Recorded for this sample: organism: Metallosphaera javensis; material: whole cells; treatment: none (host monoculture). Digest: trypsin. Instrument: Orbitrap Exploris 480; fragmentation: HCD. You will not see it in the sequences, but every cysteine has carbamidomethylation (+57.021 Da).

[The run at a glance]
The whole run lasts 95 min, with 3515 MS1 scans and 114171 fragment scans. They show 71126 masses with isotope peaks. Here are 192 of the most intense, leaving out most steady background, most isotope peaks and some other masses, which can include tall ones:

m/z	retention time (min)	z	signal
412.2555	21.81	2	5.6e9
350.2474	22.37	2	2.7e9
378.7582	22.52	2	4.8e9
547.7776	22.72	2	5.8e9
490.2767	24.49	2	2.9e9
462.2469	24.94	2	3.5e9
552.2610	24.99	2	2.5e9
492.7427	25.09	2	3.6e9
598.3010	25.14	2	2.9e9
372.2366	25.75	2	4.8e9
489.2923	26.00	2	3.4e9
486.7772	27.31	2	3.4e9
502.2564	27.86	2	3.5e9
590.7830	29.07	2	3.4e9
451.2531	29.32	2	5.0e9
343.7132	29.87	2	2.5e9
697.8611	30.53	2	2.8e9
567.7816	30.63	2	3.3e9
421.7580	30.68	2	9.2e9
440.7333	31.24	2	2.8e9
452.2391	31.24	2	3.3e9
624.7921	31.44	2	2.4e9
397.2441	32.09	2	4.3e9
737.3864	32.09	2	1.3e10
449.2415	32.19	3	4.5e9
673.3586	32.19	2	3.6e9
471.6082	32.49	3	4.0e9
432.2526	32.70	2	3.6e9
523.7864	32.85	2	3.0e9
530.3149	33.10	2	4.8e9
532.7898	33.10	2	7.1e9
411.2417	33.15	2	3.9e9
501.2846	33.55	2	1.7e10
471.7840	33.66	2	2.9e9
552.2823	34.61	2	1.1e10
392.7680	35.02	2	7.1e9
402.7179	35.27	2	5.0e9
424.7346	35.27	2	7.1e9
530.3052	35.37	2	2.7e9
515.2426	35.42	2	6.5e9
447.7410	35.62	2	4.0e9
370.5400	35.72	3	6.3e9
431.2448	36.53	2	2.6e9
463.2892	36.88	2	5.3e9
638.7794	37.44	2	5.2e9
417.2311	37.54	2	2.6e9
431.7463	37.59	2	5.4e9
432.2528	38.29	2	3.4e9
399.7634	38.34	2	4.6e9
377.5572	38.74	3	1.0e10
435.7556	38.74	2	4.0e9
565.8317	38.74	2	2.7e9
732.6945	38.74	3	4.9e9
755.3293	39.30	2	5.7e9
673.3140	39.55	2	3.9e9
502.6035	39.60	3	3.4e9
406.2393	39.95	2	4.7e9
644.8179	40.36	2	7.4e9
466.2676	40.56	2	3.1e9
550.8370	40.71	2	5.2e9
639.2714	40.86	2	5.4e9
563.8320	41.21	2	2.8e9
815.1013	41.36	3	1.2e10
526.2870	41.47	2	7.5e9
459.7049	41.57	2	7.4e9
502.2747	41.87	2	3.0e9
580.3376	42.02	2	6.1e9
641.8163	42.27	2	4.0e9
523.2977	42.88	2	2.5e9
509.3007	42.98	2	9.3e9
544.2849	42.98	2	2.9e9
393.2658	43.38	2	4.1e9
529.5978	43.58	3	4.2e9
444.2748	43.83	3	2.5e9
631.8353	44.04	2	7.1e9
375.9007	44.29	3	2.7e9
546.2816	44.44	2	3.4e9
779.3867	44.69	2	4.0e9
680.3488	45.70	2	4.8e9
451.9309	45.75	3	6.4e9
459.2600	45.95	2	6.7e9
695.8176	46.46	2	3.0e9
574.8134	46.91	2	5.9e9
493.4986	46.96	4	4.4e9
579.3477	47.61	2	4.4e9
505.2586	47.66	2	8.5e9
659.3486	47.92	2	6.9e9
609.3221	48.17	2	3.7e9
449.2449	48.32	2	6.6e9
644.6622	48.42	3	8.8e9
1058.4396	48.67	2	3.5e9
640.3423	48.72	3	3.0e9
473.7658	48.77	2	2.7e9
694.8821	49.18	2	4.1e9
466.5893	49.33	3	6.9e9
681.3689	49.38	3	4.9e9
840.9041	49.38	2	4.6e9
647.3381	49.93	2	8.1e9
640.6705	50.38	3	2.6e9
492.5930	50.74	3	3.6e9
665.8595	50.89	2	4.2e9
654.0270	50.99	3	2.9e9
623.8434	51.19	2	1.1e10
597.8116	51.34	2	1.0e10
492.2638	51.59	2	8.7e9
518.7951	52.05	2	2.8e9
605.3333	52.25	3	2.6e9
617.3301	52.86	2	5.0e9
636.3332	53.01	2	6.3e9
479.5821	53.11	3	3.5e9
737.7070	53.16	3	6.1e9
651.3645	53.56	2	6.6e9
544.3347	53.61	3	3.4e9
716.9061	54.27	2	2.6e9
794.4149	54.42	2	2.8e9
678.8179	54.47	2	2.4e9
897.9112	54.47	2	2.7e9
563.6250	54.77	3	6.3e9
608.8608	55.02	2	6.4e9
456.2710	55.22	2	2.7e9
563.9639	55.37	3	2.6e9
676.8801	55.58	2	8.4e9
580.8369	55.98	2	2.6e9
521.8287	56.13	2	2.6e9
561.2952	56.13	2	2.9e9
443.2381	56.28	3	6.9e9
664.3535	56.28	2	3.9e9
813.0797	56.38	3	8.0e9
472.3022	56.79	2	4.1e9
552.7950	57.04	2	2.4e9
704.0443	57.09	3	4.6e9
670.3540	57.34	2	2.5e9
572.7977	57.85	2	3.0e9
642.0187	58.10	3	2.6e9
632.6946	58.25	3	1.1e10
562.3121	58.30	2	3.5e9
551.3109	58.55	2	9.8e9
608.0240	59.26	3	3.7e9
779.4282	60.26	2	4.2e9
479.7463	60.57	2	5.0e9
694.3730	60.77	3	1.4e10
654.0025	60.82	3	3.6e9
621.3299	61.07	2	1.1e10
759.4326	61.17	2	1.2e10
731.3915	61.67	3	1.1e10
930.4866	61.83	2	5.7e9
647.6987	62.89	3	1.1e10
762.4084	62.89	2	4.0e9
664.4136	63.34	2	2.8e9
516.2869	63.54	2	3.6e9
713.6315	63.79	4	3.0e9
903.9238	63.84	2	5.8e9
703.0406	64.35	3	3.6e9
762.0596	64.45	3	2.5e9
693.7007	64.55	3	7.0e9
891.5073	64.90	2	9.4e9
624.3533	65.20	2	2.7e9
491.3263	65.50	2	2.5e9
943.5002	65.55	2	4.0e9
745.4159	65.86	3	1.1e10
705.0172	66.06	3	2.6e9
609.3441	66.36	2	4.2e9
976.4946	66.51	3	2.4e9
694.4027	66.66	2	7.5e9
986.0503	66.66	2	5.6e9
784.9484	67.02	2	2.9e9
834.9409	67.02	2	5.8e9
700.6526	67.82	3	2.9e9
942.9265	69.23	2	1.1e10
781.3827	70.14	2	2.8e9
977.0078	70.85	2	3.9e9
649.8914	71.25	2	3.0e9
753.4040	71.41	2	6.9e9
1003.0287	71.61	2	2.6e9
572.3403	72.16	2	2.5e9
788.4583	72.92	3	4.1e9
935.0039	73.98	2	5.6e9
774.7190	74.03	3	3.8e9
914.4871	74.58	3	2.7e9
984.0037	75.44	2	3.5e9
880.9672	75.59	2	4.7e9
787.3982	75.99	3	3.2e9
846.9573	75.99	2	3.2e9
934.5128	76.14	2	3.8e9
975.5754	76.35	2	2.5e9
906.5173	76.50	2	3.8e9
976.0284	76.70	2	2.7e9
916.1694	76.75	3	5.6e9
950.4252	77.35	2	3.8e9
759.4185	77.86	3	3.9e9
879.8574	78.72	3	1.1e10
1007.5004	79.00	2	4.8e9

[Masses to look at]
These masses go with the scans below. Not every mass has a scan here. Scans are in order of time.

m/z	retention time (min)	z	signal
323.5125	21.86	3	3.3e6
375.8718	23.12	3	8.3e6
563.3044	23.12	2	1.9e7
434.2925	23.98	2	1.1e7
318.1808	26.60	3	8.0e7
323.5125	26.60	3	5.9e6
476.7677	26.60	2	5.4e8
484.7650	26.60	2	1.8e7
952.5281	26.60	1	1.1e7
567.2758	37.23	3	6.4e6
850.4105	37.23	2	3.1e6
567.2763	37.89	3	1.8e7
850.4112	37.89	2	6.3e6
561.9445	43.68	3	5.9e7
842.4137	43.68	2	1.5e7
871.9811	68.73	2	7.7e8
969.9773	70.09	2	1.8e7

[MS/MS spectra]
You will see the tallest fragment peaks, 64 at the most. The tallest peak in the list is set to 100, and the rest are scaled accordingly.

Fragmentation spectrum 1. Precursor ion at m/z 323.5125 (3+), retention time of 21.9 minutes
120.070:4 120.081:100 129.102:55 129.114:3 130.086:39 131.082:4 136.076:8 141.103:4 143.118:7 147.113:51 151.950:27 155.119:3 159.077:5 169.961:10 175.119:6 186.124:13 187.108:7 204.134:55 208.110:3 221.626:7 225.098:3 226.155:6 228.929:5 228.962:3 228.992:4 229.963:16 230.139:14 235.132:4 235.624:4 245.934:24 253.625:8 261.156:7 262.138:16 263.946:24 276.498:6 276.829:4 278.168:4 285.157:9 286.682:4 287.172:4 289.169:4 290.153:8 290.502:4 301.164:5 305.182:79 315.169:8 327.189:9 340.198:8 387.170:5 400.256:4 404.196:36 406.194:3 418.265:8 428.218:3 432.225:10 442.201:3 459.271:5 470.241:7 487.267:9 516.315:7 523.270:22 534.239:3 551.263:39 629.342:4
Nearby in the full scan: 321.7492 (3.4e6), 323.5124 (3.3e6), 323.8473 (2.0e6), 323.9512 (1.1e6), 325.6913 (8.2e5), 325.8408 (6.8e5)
Candidate: M(+15.99)K(+14.02)NFLTGK 0.90
Assigned peaks: F immonium 120.08, y3 305.18, y1-H2O 129.10, y2 204.13, y1 147.11, b4 551.26, y1-NH3 130.09, b3 404.20, a4 523.27, y2-H2O 186.12, b4-CH4SO 487.27, y4 418.27, b2 290.15, b3-CH4SO 340.20, y2-NH3 187.11, b2-CH4SO 226.16, b3-NH3 387.17, internal TG 159.08, y4-H2O 400.26, internal TG-CO 131.08, y3-H2O 287.17, b4-NH3 534.24

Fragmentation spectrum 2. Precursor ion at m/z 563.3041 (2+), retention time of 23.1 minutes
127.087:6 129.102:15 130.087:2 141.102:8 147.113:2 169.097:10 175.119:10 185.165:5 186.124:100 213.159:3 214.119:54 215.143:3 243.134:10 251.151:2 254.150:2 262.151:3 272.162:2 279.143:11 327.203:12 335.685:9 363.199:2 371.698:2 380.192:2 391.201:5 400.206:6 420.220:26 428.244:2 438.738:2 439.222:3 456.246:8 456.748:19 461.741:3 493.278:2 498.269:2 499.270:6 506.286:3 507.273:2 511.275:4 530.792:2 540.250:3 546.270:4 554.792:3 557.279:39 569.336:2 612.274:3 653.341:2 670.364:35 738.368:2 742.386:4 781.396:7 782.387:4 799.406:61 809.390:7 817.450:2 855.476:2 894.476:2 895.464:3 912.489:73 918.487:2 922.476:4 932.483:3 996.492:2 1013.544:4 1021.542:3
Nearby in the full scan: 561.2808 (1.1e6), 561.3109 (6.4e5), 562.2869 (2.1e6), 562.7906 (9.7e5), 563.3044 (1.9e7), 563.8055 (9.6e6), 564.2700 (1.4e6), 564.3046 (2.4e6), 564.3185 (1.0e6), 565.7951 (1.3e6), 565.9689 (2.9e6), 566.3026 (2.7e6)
Candidate: NVIELHGTSR 0.99
Assigned peaks: a2 186.12, y8 912.49, y7 799.41, b2 214.12, y5 557.28, y6 670.36, y4 420.22, y8^2 456.75, b3 327.20, y5^2 279.14, y1 175.12, internal IE 243.13, y6^2 335.69, b4 456.25, y7-H2O 781.40, y7^2 400.21, y7-H2O^2 391.20, internal VI-CO 185.17, y7-NH3 782.39, y9^2 506.29, y8-NH3 895.46, y5-NH3 540.25, parent-NH3^2 554.79, internal VI 213.16, y2 262.15, b4-NH3 439.22, y3 363.20, y8-H2O 894.48, internal LH 251.15, internal ELH 380.19, internal IELH 493.28, y6-NH3 653.34

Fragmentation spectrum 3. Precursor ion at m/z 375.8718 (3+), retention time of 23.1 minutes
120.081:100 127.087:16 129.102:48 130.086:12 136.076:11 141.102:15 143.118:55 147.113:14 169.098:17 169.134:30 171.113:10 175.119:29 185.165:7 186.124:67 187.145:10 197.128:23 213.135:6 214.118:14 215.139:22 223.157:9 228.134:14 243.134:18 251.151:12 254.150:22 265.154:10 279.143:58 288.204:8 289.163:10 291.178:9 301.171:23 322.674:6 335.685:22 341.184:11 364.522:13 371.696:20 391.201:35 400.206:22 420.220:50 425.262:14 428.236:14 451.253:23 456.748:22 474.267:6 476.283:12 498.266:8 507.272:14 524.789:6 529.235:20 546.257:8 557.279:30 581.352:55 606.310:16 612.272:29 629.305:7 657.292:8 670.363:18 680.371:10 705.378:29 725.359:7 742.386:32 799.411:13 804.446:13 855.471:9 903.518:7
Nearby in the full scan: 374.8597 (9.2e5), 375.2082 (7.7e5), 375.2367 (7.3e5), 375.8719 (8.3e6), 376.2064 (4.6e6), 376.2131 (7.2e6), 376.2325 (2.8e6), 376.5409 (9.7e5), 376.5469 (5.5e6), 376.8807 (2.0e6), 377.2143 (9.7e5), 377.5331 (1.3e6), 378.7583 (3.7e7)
The same neutral mass as scan 2, in a different charge state and at about the same time. Recurring here: that scan's y4, y5, y5^2, y6, y6^2, y7, y7^2 and y8^2.
Candidate: NVIELHGTSR 0.99
Assigned peaks: a2 186.12, y5^2 279.14, y4 420.22, y7-H2O^2 391.20, y5 557.28, y1 175.12, y8^2 456.75, y6^2 335.69, y7^2 400.21, y6 670.36, b2 214.12, y7 799.41

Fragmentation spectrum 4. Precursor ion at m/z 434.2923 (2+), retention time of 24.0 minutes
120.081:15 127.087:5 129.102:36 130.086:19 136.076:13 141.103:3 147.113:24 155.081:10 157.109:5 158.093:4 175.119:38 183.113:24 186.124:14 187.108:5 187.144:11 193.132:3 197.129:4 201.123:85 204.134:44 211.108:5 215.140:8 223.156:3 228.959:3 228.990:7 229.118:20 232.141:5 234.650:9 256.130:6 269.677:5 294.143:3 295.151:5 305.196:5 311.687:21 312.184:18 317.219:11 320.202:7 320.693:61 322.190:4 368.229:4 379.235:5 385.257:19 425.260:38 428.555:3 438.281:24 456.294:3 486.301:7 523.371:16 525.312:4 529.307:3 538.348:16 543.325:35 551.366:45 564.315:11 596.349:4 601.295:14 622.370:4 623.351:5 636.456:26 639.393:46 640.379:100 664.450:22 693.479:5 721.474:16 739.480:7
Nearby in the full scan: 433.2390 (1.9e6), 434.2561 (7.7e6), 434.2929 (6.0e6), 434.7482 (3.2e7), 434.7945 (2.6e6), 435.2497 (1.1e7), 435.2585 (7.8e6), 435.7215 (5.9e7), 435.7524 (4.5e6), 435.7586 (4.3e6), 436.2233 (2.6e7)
Candidate: RPAIIIGK 0.95
Assigned peaks: b5 551.37, y2 204.13, y1-H2O 129.10, a6 636.46, y1 147.11, b4 438.28, b6 664.45, y1-NH3 130.09, b7 721.47, a5 523.37, y2-H2O 186.12, y3 317.22, y2-NH3 187.11, a7 693.48

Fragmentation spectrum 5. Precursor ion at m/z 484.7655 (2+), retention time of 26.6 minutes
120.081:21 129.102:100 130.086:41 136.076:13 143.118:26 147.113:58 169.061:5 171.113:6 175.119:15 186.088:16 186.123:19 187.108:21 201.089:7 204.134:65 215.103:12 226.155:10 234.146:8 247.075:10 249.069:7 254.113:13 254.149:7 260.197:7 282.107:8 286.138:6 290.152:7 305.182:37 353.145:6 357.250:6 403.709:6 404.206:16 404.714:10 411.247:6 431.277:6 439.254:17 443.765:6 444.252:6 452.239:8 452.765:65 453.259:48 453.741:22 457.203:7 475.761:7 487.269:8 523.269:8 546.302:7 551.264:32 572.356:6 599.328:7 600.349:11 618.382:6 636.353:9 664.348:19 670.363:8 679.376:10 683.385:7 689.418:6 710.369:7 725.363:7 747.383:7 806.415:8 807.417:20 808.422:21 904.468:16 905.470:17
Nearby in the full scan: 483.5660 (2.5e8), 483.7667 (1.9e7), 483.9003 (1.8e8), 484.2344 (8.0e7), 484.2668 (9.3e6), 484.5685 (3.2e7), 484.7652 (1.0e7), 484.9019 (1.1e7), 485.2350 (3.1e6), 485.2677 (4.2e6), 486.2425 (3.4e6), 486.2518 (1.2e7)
The same neutral mass as scan 1, at another charge, but 5 min later. Shared peaks include that scan's b2, b4, y1, y2 and y3.
Candidate: M(+15.99)K(+14.02)NFLTGK 0.90
Assigned peaks: y1-H2O 129.10, y2 204.13, parent-CH4SO^2 452.77, y1 147.11, y1-NH3 130.09, y3 305.18, b4 551.26, F immonium 120.08, y2-NH3 187.11, b5 664.35, y2-H2O 186.12, b5-CH4SO 600.35, b2-CH4SO 226.16, y6 679.38, a5 636.35, b4-CH4SO 487.27, a4 523.27, parent-H2O^2 475.76, b6-H2O 747.38, b2 290.15, y7^2 411.25

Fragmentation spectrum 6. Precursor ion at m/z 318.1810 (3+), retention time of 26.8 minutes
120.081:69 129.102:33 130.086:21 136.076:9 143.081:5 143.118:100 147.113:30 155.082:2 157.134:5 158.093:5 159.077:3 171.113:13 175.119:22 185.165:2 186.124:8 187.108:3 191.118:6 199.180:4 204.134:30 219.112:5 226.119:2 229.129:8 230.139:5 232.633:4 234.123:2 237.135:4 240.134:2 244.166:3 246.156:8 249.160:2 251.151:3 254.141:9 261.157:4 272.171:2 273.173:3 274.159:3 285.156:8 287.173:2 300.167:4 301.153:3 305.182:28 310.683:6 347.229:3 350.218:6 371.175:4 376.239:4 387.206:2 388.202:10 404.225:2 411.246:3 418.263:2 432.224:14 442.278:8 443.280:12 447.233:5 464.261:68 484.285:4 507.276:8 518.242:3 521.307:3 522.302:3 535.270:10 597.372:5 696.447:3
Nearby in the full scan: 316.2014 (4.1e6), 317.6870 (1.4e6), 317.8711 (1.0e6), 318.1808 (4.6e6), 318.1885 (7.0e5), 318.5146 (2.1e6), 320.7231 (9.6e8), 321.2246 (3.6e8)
Against scan 1, the neutral mass is about 15.99 Da lighter. Shared peaks include scan 1's y1, y2, y3 and y4. Moved by the same mass: that scan's b2 to 274.16, b3 to 388.20, b4 to 535.27.
Candidate: MK(+14.02)NFLTGK 0.90
Assigned peaks: F immonium 120.08, y1-H2O 129.10, y2 204.13, y1 147.11, y3 305.18, y1-NH3 130.09, b4 535.27, b3 388.20, a4 507.28, y2-H2O 186.12, b3-NH3 371.18, b4-NH3 518.24, b2 274.16, y7^2 411.25, y2-NH3 187.11, y4 418.26, y3-H2O 287.17

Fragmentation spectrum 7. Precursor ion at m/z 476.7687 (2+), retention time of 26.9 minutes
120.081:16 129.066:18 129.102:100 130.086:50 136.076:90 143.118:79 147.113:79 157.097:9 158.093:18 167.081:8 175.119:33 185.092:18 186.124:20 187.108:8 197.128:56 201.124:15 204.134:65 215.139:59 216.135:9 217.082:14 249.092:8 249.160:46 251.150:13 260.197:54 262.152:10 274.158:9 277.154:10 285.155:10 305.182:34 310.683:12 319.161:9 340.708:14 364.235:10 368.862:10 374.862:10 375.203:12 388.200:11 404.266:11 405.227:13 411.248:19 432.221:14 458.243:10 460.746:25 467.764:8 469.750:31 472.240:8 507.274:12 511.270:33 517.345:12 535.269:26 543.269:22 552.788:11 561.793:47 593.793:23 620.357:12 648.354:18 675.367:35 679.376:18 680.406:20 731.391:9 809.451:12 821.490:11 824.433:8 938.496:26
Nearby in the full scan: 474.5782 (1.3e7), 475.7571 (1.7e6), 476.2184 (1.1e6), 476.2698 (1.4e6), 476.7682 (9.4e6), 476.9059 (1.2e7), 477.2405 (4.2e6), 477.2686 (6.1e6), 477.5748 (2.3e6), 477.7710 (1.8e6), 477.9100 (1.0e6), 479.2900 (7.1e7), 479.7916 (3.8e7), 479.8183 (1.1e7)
The same neutral mass as scan 6, at another charge and at about the same time. The peaks in common include scan 6's b2, b3, b4, y1, y2, y3 and y7^2.
Candidate: MK(+14.02)NFLTGK 0.90
Assigned peaks: y1-H2O 129.10, y1 147.11, y2 204.13, y1-NH3 130.09, y3 305.18, b4 535.27, y2-H2O 186.12, y7^2 411.25, b5 648.35, y6 679.38, F immonium 120.08, y4-NH3^2 201.12, a5 620.36, a4 507.27, b6^2 375.20, b3 388.20, y7 821.49, b6-H2O 731.39, b2 274.16, parent-H2O^2 467.76, y2-NH3 187.11

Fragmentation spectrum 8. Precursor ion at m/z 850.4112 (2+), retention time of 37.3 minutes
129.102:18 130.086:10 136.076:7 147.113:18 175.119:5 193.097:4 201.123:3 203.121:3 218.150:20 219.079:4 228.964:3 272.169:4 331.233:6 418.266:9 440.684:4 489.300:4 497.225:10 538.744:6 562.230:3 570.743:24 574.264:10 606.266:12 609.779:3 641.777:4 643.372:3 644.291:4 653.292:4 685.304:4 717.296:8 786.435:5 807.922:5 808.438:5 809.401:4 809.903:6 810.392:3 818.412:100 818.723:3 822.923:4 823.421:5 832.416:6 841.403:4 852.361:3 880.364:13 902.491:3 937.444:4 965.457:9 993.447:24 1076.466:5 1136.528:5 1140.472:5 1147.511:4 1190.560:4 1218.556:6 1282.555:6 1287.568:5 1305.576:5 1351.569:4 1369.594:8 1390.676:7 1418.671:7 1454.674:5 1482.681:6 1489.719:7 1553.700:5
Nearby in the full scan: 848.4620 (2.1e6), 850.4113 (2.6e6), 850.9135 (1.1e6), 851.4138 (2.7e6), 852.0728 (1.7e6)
Candidate: RGMENEYIM(+15.99)AASLAK 0.99
Assigned peaks: parent-CH4SO^2 818.41, b8 993.45, b9^2 570.74, y2 218.15, y1 147.11, y1-H2O 129.10, b7 880.36, b10^2 606.27, y1-NH3 130.09, b8^2 497.23, y4 418.27, a8 965.46, b12 1369.59, b6 717.30, Y immonium 136.08, b13-CH4SO 1418.67, b14-CH4SO 1489.72, b11 1282.56, b13 1482.68, b11-CH4SO 1218.56, y3 331.23, b9 1140.47, b14 1553.70, a13 1454.67, b11^2 641.78, parent-H2O^2 841.40, internal M(+15.99)A 219.08, b12-H2O 1351.57, b7^2 440.68, y5 489.30, b12^2 685.30, a7 852.36, b9-NH3^2 562.23, y2-NH3 201.12

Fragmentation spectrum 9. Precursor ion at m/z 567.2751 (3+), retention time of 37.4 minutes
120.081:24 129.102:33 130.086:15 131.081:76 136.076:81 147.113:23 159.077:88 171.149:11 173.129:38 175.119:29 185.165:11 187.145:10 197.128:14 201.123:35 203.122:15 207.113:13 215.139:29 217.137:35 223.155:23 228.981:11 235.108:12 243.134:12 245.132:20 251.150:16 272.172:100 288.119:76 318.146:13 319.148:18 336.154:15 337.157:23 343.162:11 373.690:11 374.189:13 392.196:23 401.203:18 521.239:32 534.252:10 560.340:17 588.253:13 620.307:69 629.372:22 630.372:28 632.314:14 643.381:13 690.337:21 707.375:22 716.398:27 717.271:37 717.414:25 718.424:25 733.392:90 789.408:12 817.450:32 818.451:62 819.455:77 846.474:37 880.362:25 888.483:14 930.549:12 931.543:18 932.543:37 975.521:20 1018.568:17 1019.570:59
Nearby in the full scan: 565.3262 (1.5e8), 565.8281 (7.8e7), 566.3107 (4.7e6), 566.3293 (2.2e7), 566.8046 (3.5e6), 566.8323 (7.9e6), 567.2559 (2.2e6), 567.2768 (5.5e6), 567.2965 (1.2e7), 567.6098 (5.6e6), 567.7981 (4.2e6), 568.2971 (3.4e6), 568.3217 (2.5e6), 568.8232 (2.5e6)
Candidate: RGMENEYIM(+15.99)AASLAK 0.90
Assigned peaks: Y immonium 136.08, y2-NH3 201.12, y1-H2O 129.10, b7 880.36, y1 147.11, y7 707.38, y6 560.34, y1-NH3 130.09, b5 588.25, y7-CH4SO 643.38

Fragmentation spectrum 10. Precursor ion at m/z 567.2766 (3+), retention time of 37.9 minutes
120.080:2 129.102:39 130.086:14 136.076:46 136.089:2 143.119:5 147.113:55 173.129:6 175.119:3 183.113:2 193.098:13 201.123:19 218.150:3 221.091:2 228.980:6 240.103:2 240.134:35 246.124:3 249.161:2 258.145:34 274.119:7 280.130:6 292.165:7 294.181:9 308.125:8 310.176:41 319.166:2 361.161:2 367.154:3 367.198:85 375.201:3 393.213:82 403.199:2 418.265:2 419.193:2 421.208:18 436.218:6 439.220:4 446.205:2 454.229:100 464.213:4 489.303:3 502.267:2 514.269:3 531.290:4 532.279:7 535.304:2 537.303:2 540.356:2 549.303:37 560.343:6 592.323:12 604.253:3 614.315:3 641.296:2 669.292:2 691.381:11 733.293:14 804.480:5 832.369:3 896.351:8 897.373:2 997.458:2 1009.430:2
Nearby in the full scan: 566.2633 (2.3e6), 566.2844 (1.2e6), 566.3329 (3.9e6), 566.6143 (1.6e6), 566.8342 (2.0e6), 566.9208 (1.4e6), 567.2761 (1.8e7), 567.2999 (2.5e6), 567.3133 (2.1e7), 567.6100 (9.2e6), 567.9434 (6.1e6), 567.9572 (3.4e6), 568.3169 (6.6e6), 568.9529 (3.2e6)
The same neutral mass as scan 8, in a different charge state. A modification may sit on another residue here, which would move the fragments between the two sites. The peaks in common include scan 8's y1, y2, y4 and y5.
Candidate: RGM(+15.99)ENEYIMAASLAK 0.99
Assigned peaks: y1 147.11, Y immonium 136.08, y1-H2O 129.10, y2-NH3 201.12, b6 733.29, y1-NH3 130.09, y7 691.38, b7 896.35, y6 560.34, y8 804.48, b6^2 367.15, y2 218.15, y5 489.30, b5 604.25, b6-CH4SO 669.29, y4 418.27, b8 1009.43, b3 361.16

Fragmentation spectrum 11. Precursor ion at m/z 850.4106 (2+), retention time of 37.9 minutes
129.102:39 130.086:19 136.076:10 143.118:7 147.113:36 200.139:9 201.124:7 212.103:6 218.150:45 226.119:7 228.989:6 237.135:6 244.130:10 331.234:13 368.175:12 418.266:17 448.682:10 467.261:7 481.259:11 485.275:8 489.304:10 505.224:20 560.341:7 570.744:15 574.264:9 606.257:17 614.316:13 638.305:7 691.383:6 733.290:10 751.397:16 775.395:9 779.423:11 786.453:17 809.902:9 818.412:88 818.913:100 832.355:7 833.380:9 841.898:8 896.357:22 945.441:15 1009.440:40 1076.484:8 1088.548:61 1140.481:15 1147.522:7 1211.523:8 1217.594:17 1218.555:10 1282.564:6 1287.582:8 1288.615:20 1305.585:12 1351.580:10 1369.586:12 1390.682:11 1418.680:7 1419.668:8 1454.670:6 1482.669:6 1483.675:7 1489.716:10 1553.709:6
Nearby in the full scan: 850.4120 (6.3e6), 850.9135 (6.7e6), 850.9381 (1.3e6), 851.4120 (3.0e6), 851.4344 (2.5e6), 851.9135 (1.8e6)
Same precursor as scan 8. A modification may sit on another residue here, which would move the fragments between the two sites. The peaks in common include scan 8's b12, b13, b14, y1, y2, y3, y4 and y5.
Candidate: RGM(+15.99)ENEYIMAASLAK 0.99
Assigned peaks: parent-CH4SO^2 M+1 818.91, parent-CH4SO^2 818.41, y2 218.15, b8 1009.44, y1-H2O 129.10, y1 147.11, b7 896.36, b8^2 505.22, y1-NH3 130.09, y8-H2O 786.45, b10^2 606.26, y4 418.27, b9^2 570.74, b9 1140.48, b8-CH4SO 945.44, y3 331.23, b12-CH4SO 1305.59, b12 1369.59, b11-CH4SO 1218.56, b14-CH4SO 1489.72, Y immonium 136.08, b7^2 448.68, b12-H2O 1351.58, b6 733.29, y5 489.30, y2-H2O 200.14, b9-CH4SO 1076.48, parent-NH3^2 841.90, b10 1211.52, b13-CH4SO 1418.68, y6 560.34, b7-CH4SO 832.36, b10-CH4SO 1147.52, y2-NH3 201.12, b13 M+1 1483.68, b11 1282.56, y7 691.38, a13 1454.67, b14 1553.71, b13 1482.67

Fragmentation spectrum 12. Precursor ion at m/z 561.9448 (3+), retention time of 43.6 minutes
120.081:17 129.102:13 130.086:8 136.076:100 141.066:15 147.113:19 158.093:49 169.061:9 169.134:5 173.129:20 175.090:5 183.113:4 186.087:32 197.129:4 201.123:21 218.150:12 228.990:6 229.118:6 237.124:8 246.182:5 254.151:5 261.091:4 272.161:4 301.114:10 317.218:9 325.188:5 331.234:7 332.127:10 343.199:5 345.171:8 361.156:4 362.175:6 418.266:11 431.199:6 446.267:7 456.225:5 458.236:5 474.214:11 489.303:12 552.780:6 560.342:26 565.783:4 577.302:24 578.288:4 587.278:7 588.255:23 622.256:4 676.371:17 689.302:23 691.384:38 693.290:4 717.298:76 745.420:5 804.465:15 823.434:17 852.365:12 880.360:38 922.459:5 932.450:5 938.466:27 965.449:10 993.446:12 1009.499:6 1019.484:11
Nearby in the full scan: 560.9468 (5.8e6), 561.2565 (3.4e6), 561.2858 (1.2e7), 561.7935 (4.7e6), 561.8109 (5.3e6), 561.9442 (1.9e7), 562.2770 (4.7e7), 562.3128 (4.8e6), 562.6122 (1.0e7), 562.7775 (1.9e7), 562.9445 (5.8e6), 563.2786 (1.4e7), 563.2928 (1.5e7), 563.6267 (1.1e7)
Against scan 9, the neutral mass is about 15.99 Da lighter. Shared peaks include that scan's b5, b7, y1 and y6. Shifted by that mass: scan 9's y7 to 691.38.
Candidate: RGMENEYIMAASLAK 0.99
Assigned peaks: Y immonium 136.08, b6 717.30, y7 691.38, b7 880.36, y6 560.34, a6 689.30, b5 588.26, y2-NH3 201.12, y1 147.11, y8 804.47, y1-H2O 129.10, y5 489.30, y2 218.15, a7 852.37, b8 993.45, b4 474.21, y4 418.27, a8 965.45, y1-NH3 130.09, b3 345.17, y3 331.23, internal AASL 343.20, internal MAAS 361.16, internal ME 261.09, y6-NH3^2 272.16

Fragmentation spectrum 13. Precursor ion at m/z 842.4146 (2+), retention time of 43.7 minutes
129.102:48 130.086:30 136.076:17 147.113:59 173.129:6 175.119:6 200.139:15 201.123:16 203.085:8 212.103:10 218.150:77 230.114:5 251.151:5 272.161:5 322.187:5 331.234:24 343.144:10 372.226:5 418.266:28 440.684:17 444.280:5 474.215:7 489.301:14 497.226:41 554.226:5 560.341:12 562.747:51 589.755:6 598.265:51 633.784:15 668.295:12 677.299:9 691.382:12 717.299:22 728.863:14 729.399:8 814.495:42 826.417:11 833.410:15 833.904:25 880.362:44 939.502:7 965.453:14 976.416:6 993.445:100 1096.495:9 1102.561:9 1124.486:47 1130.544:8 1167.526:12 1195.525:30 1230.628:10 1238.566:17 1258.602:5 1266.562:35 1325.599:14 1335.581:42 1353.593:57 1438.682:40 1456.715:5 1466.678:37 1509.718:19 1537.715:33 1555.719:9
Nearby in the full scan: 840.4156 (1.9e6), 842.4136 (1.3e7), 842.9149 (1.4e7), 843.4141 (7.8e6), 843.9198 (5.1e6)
The same neutral mass as scan 12, in a different charge state and at about the same time. Recurring here: scan 12's b8, y1, y2, y3, y4, y5, y6 and y7.
Candidate: RGMENEYIMAASLAK 0.99
Assigned peaks: b8 993.45, y2 218.15, y1 147.11, b12 1353.59, b10^2 598.27, b9^2 562.75, y1-H2O 129.10, b9 1124.49, b7 880.36, b12-H2O 1335.58, b8^2 497.23, a13 1438.68, b13 1466.68, b11 1266.56, b14 1537.72, b10 1195.53, y1-NH3 130.09, y4 418.27, parent-NH3^2 833.90, y3 331.23, b6 717.30, y14-H2O 1509.72, b7^2 440.68, Y immonium 136.08, a11 1238.57, y2-NH3 201.12, parent-H2O^2 833.41, y2-H2O 200.14, b11^2 633.78, a12 1325.60, a8 965.45, y5 489.30, a10 1167.53, y6 560.34, b12-H2O^2 668.30, y7 691.38, internal AAS-H2O 212.10, b12^2 677.30, a9 1096.50, internal MA 203.09, b4 474.22, b10-NH3^2 589.76, b8-NH3 976.42, internal AAS 230.11, internal ASL 272.16

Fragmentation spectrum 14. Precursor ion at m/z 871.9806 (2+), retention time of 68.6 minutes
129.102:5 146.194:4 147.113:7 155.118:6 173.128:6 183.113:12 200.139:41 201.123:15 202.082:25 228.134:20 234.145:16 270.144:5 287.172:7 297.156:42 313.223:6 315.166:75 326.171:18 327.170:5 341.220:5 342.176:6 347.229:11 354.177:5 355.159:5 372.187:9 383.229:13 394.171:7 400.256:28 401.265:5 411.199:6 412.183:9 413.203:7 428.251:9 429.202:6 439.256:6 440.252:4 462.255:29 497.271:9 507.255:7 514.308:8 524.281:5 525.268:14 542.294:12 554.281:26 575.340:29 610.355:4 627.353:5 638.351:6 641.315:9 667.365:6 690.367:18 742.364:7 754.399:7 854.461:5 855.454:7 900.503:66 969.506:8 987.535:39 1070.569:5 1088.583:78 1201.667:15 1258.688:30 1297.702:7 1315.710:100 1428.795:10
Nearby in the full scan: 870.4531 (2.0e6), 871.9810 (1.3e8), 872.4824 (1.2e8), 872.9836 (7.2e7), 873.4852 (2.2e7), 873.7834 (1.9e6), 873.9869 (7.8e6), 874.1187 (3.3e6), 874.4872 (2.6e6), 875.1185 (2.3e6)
Candidate: ISNIGGITSPLDIDLSK 0.99
Assigned peaks: y13 1315.71, y10 1088.58, b3 315.17, y8 900.50, b3-H2O 297.16, internal NI-CO 200.14, y9 987.54, y12 1258.69, y4 462.26, y5 575.34, a4 400.26, internal PLDID 554.28, internal SN 202.08, internal NI 228.13, y6 690.37, internal PLD 326.17, y2 234.15, b2 201.12, y11 1201.67, b6-NH3 525.27, b6 542.29, b2-H2O 183.11, y3 347.23, y14 1428.80, b4 428.25, internal SNIG 372.19, y13-H2O 1297.70, a3 287.17, y1 147.11, internal SPLD 413.20, b7-NH3 638.35, internal PLDI 439.26, internal PLDIDL 667.37, internal NIGG 342.18, a2 173.13, y10-H2O 1070.57, internal IGGI 341.22, y1-H2O 129.10, b6-H2O 524.28

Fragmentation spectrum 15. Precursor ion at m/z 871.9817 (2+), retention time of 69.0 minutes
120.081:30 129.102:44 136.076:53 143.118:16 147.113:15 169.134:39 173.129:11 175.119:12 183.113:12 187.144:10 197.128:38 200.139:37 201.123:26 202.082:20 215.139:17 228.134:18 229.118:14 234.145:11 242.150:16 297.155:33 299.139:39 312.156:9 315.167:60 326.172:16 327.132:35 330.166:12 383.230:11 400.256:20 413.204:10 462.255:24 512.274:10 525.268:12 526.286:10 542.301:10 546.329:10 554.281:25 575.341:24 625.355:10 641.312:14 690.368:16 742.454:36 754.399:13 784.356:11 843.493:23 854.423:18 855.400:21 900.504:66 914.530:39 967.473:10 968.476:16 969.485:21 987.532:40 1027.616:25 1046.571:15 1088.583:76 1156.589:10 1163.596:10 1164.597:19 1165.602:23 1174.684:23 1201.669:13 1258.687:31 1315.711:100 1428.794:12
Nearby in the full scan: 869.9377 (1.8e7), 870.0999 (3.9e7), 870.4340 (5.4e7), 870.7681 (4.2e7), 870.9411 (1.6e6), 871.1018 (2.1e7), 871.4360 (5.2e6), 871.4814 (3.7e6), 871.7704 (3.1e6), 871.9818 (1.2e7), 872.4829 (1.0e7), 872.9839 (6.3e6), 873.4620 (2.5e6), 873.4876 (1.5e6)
Same precursor as scan 14 and at about the same time. Shared peaks include that scan's y6, y8, y9, y10, y11, y12, y13 and y14.
Candidate: ISNIGGITSPLDIDLSK 0.99
Assigned peaks: y13 1315.71, y10 1088.58, y8 900.50, b3 315.17, y1-H2O 129.10, y9 987.53, b3-H2O 297.16, y12 1258.69, b2 201.12, internal PLDID 554.28, y5 575.34, y4 462.26, internal IGG 228.13, y6 690.37, internal PLD 326.17, y1 147.11, y11 1201.67, b6-NH3 525.27, b2-H2O 183.11, y14 1428.79, y2 234.15, a2 173.13, internal SPLD 413.20

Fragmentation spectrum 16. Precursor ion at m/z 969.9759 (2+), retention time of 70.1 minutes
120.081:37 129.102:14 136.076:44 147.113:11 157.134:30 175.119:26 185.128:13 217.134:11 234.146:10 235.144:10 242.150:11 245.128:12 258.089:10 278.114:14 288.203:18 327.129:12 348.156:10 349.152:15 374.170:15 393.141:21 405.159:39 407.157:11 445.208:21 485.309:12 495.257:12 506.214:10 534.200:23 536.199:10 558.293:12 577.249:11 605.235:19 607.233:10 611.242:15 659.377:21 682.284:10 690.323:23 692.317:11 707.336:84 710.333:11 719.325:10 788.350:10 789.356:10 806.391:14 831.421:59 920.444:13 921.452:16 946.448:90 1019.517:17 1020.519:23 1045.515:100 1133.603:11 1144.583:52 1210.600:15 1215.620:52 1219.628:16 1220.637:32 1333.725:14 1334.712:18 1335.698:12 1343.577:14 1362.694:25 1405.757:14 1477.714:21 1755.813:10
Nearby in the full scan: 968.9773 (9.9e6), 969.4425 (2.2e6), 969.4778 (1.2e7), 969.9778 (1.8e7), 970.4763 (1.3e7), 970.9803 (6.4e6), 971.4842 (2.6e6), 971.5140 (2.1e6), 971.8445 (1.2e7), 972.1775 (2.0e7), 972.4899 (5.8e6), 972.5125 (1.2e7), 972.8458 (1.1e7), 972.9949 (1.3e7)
Candidate: AIGGYDFAVVDGDEIELR 0.99
Assigned peaks: y9 1045.52, y8 946.45, y7 831.42, y11 1215.62, y10 1144.58, Y immonium 136.08, F immonium 120.08, a2 157.13, y1 175.12, y12 1362.69, y5 659.38, y13 1477.71, internal GGYD 393.14, y2 288.20, internal GGY 278.11, b2 185.13, b3 242.15

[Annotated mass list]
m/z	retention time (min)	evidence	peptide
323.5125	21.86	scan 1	M(+15.99)K(+14.02)NFLTGK
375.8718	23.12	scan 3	NVIELHGTSR
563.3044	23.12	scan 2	NVIELHGTSR
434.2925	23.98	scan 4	RPAIIIGK
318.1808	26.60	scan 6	MK(+14.02)NFLTGK
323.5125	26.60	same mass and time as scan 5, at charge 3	M(+15.99)K(+14.02)NFLTGK
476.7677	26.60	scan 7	MK(+14.02)NFLTGK
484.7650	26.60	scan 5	M(+15.99)K(+14.02)NFLTGK
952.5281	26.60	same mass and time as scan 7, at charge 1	MK(+14.02)NFLTGK
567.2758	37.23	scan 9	RGMENEYIM(+15.99)AASLAK
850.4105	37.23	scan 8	RGMENEYIM(+15.99)AASLAK
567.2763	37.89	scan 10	RGM(+15.99)ENEYIMAASLAK
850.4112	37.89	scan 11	RGM(+15.99)ENEYIMAASLAK
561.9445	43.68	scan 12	RGMENEYIMAASLAK
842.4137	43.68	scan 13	RGMENEYIMAASLAK
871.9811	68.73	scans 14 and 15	ISNIGGITSPLDIDLSK
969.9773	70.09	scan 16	AIGGYDFAVVDGDEIELR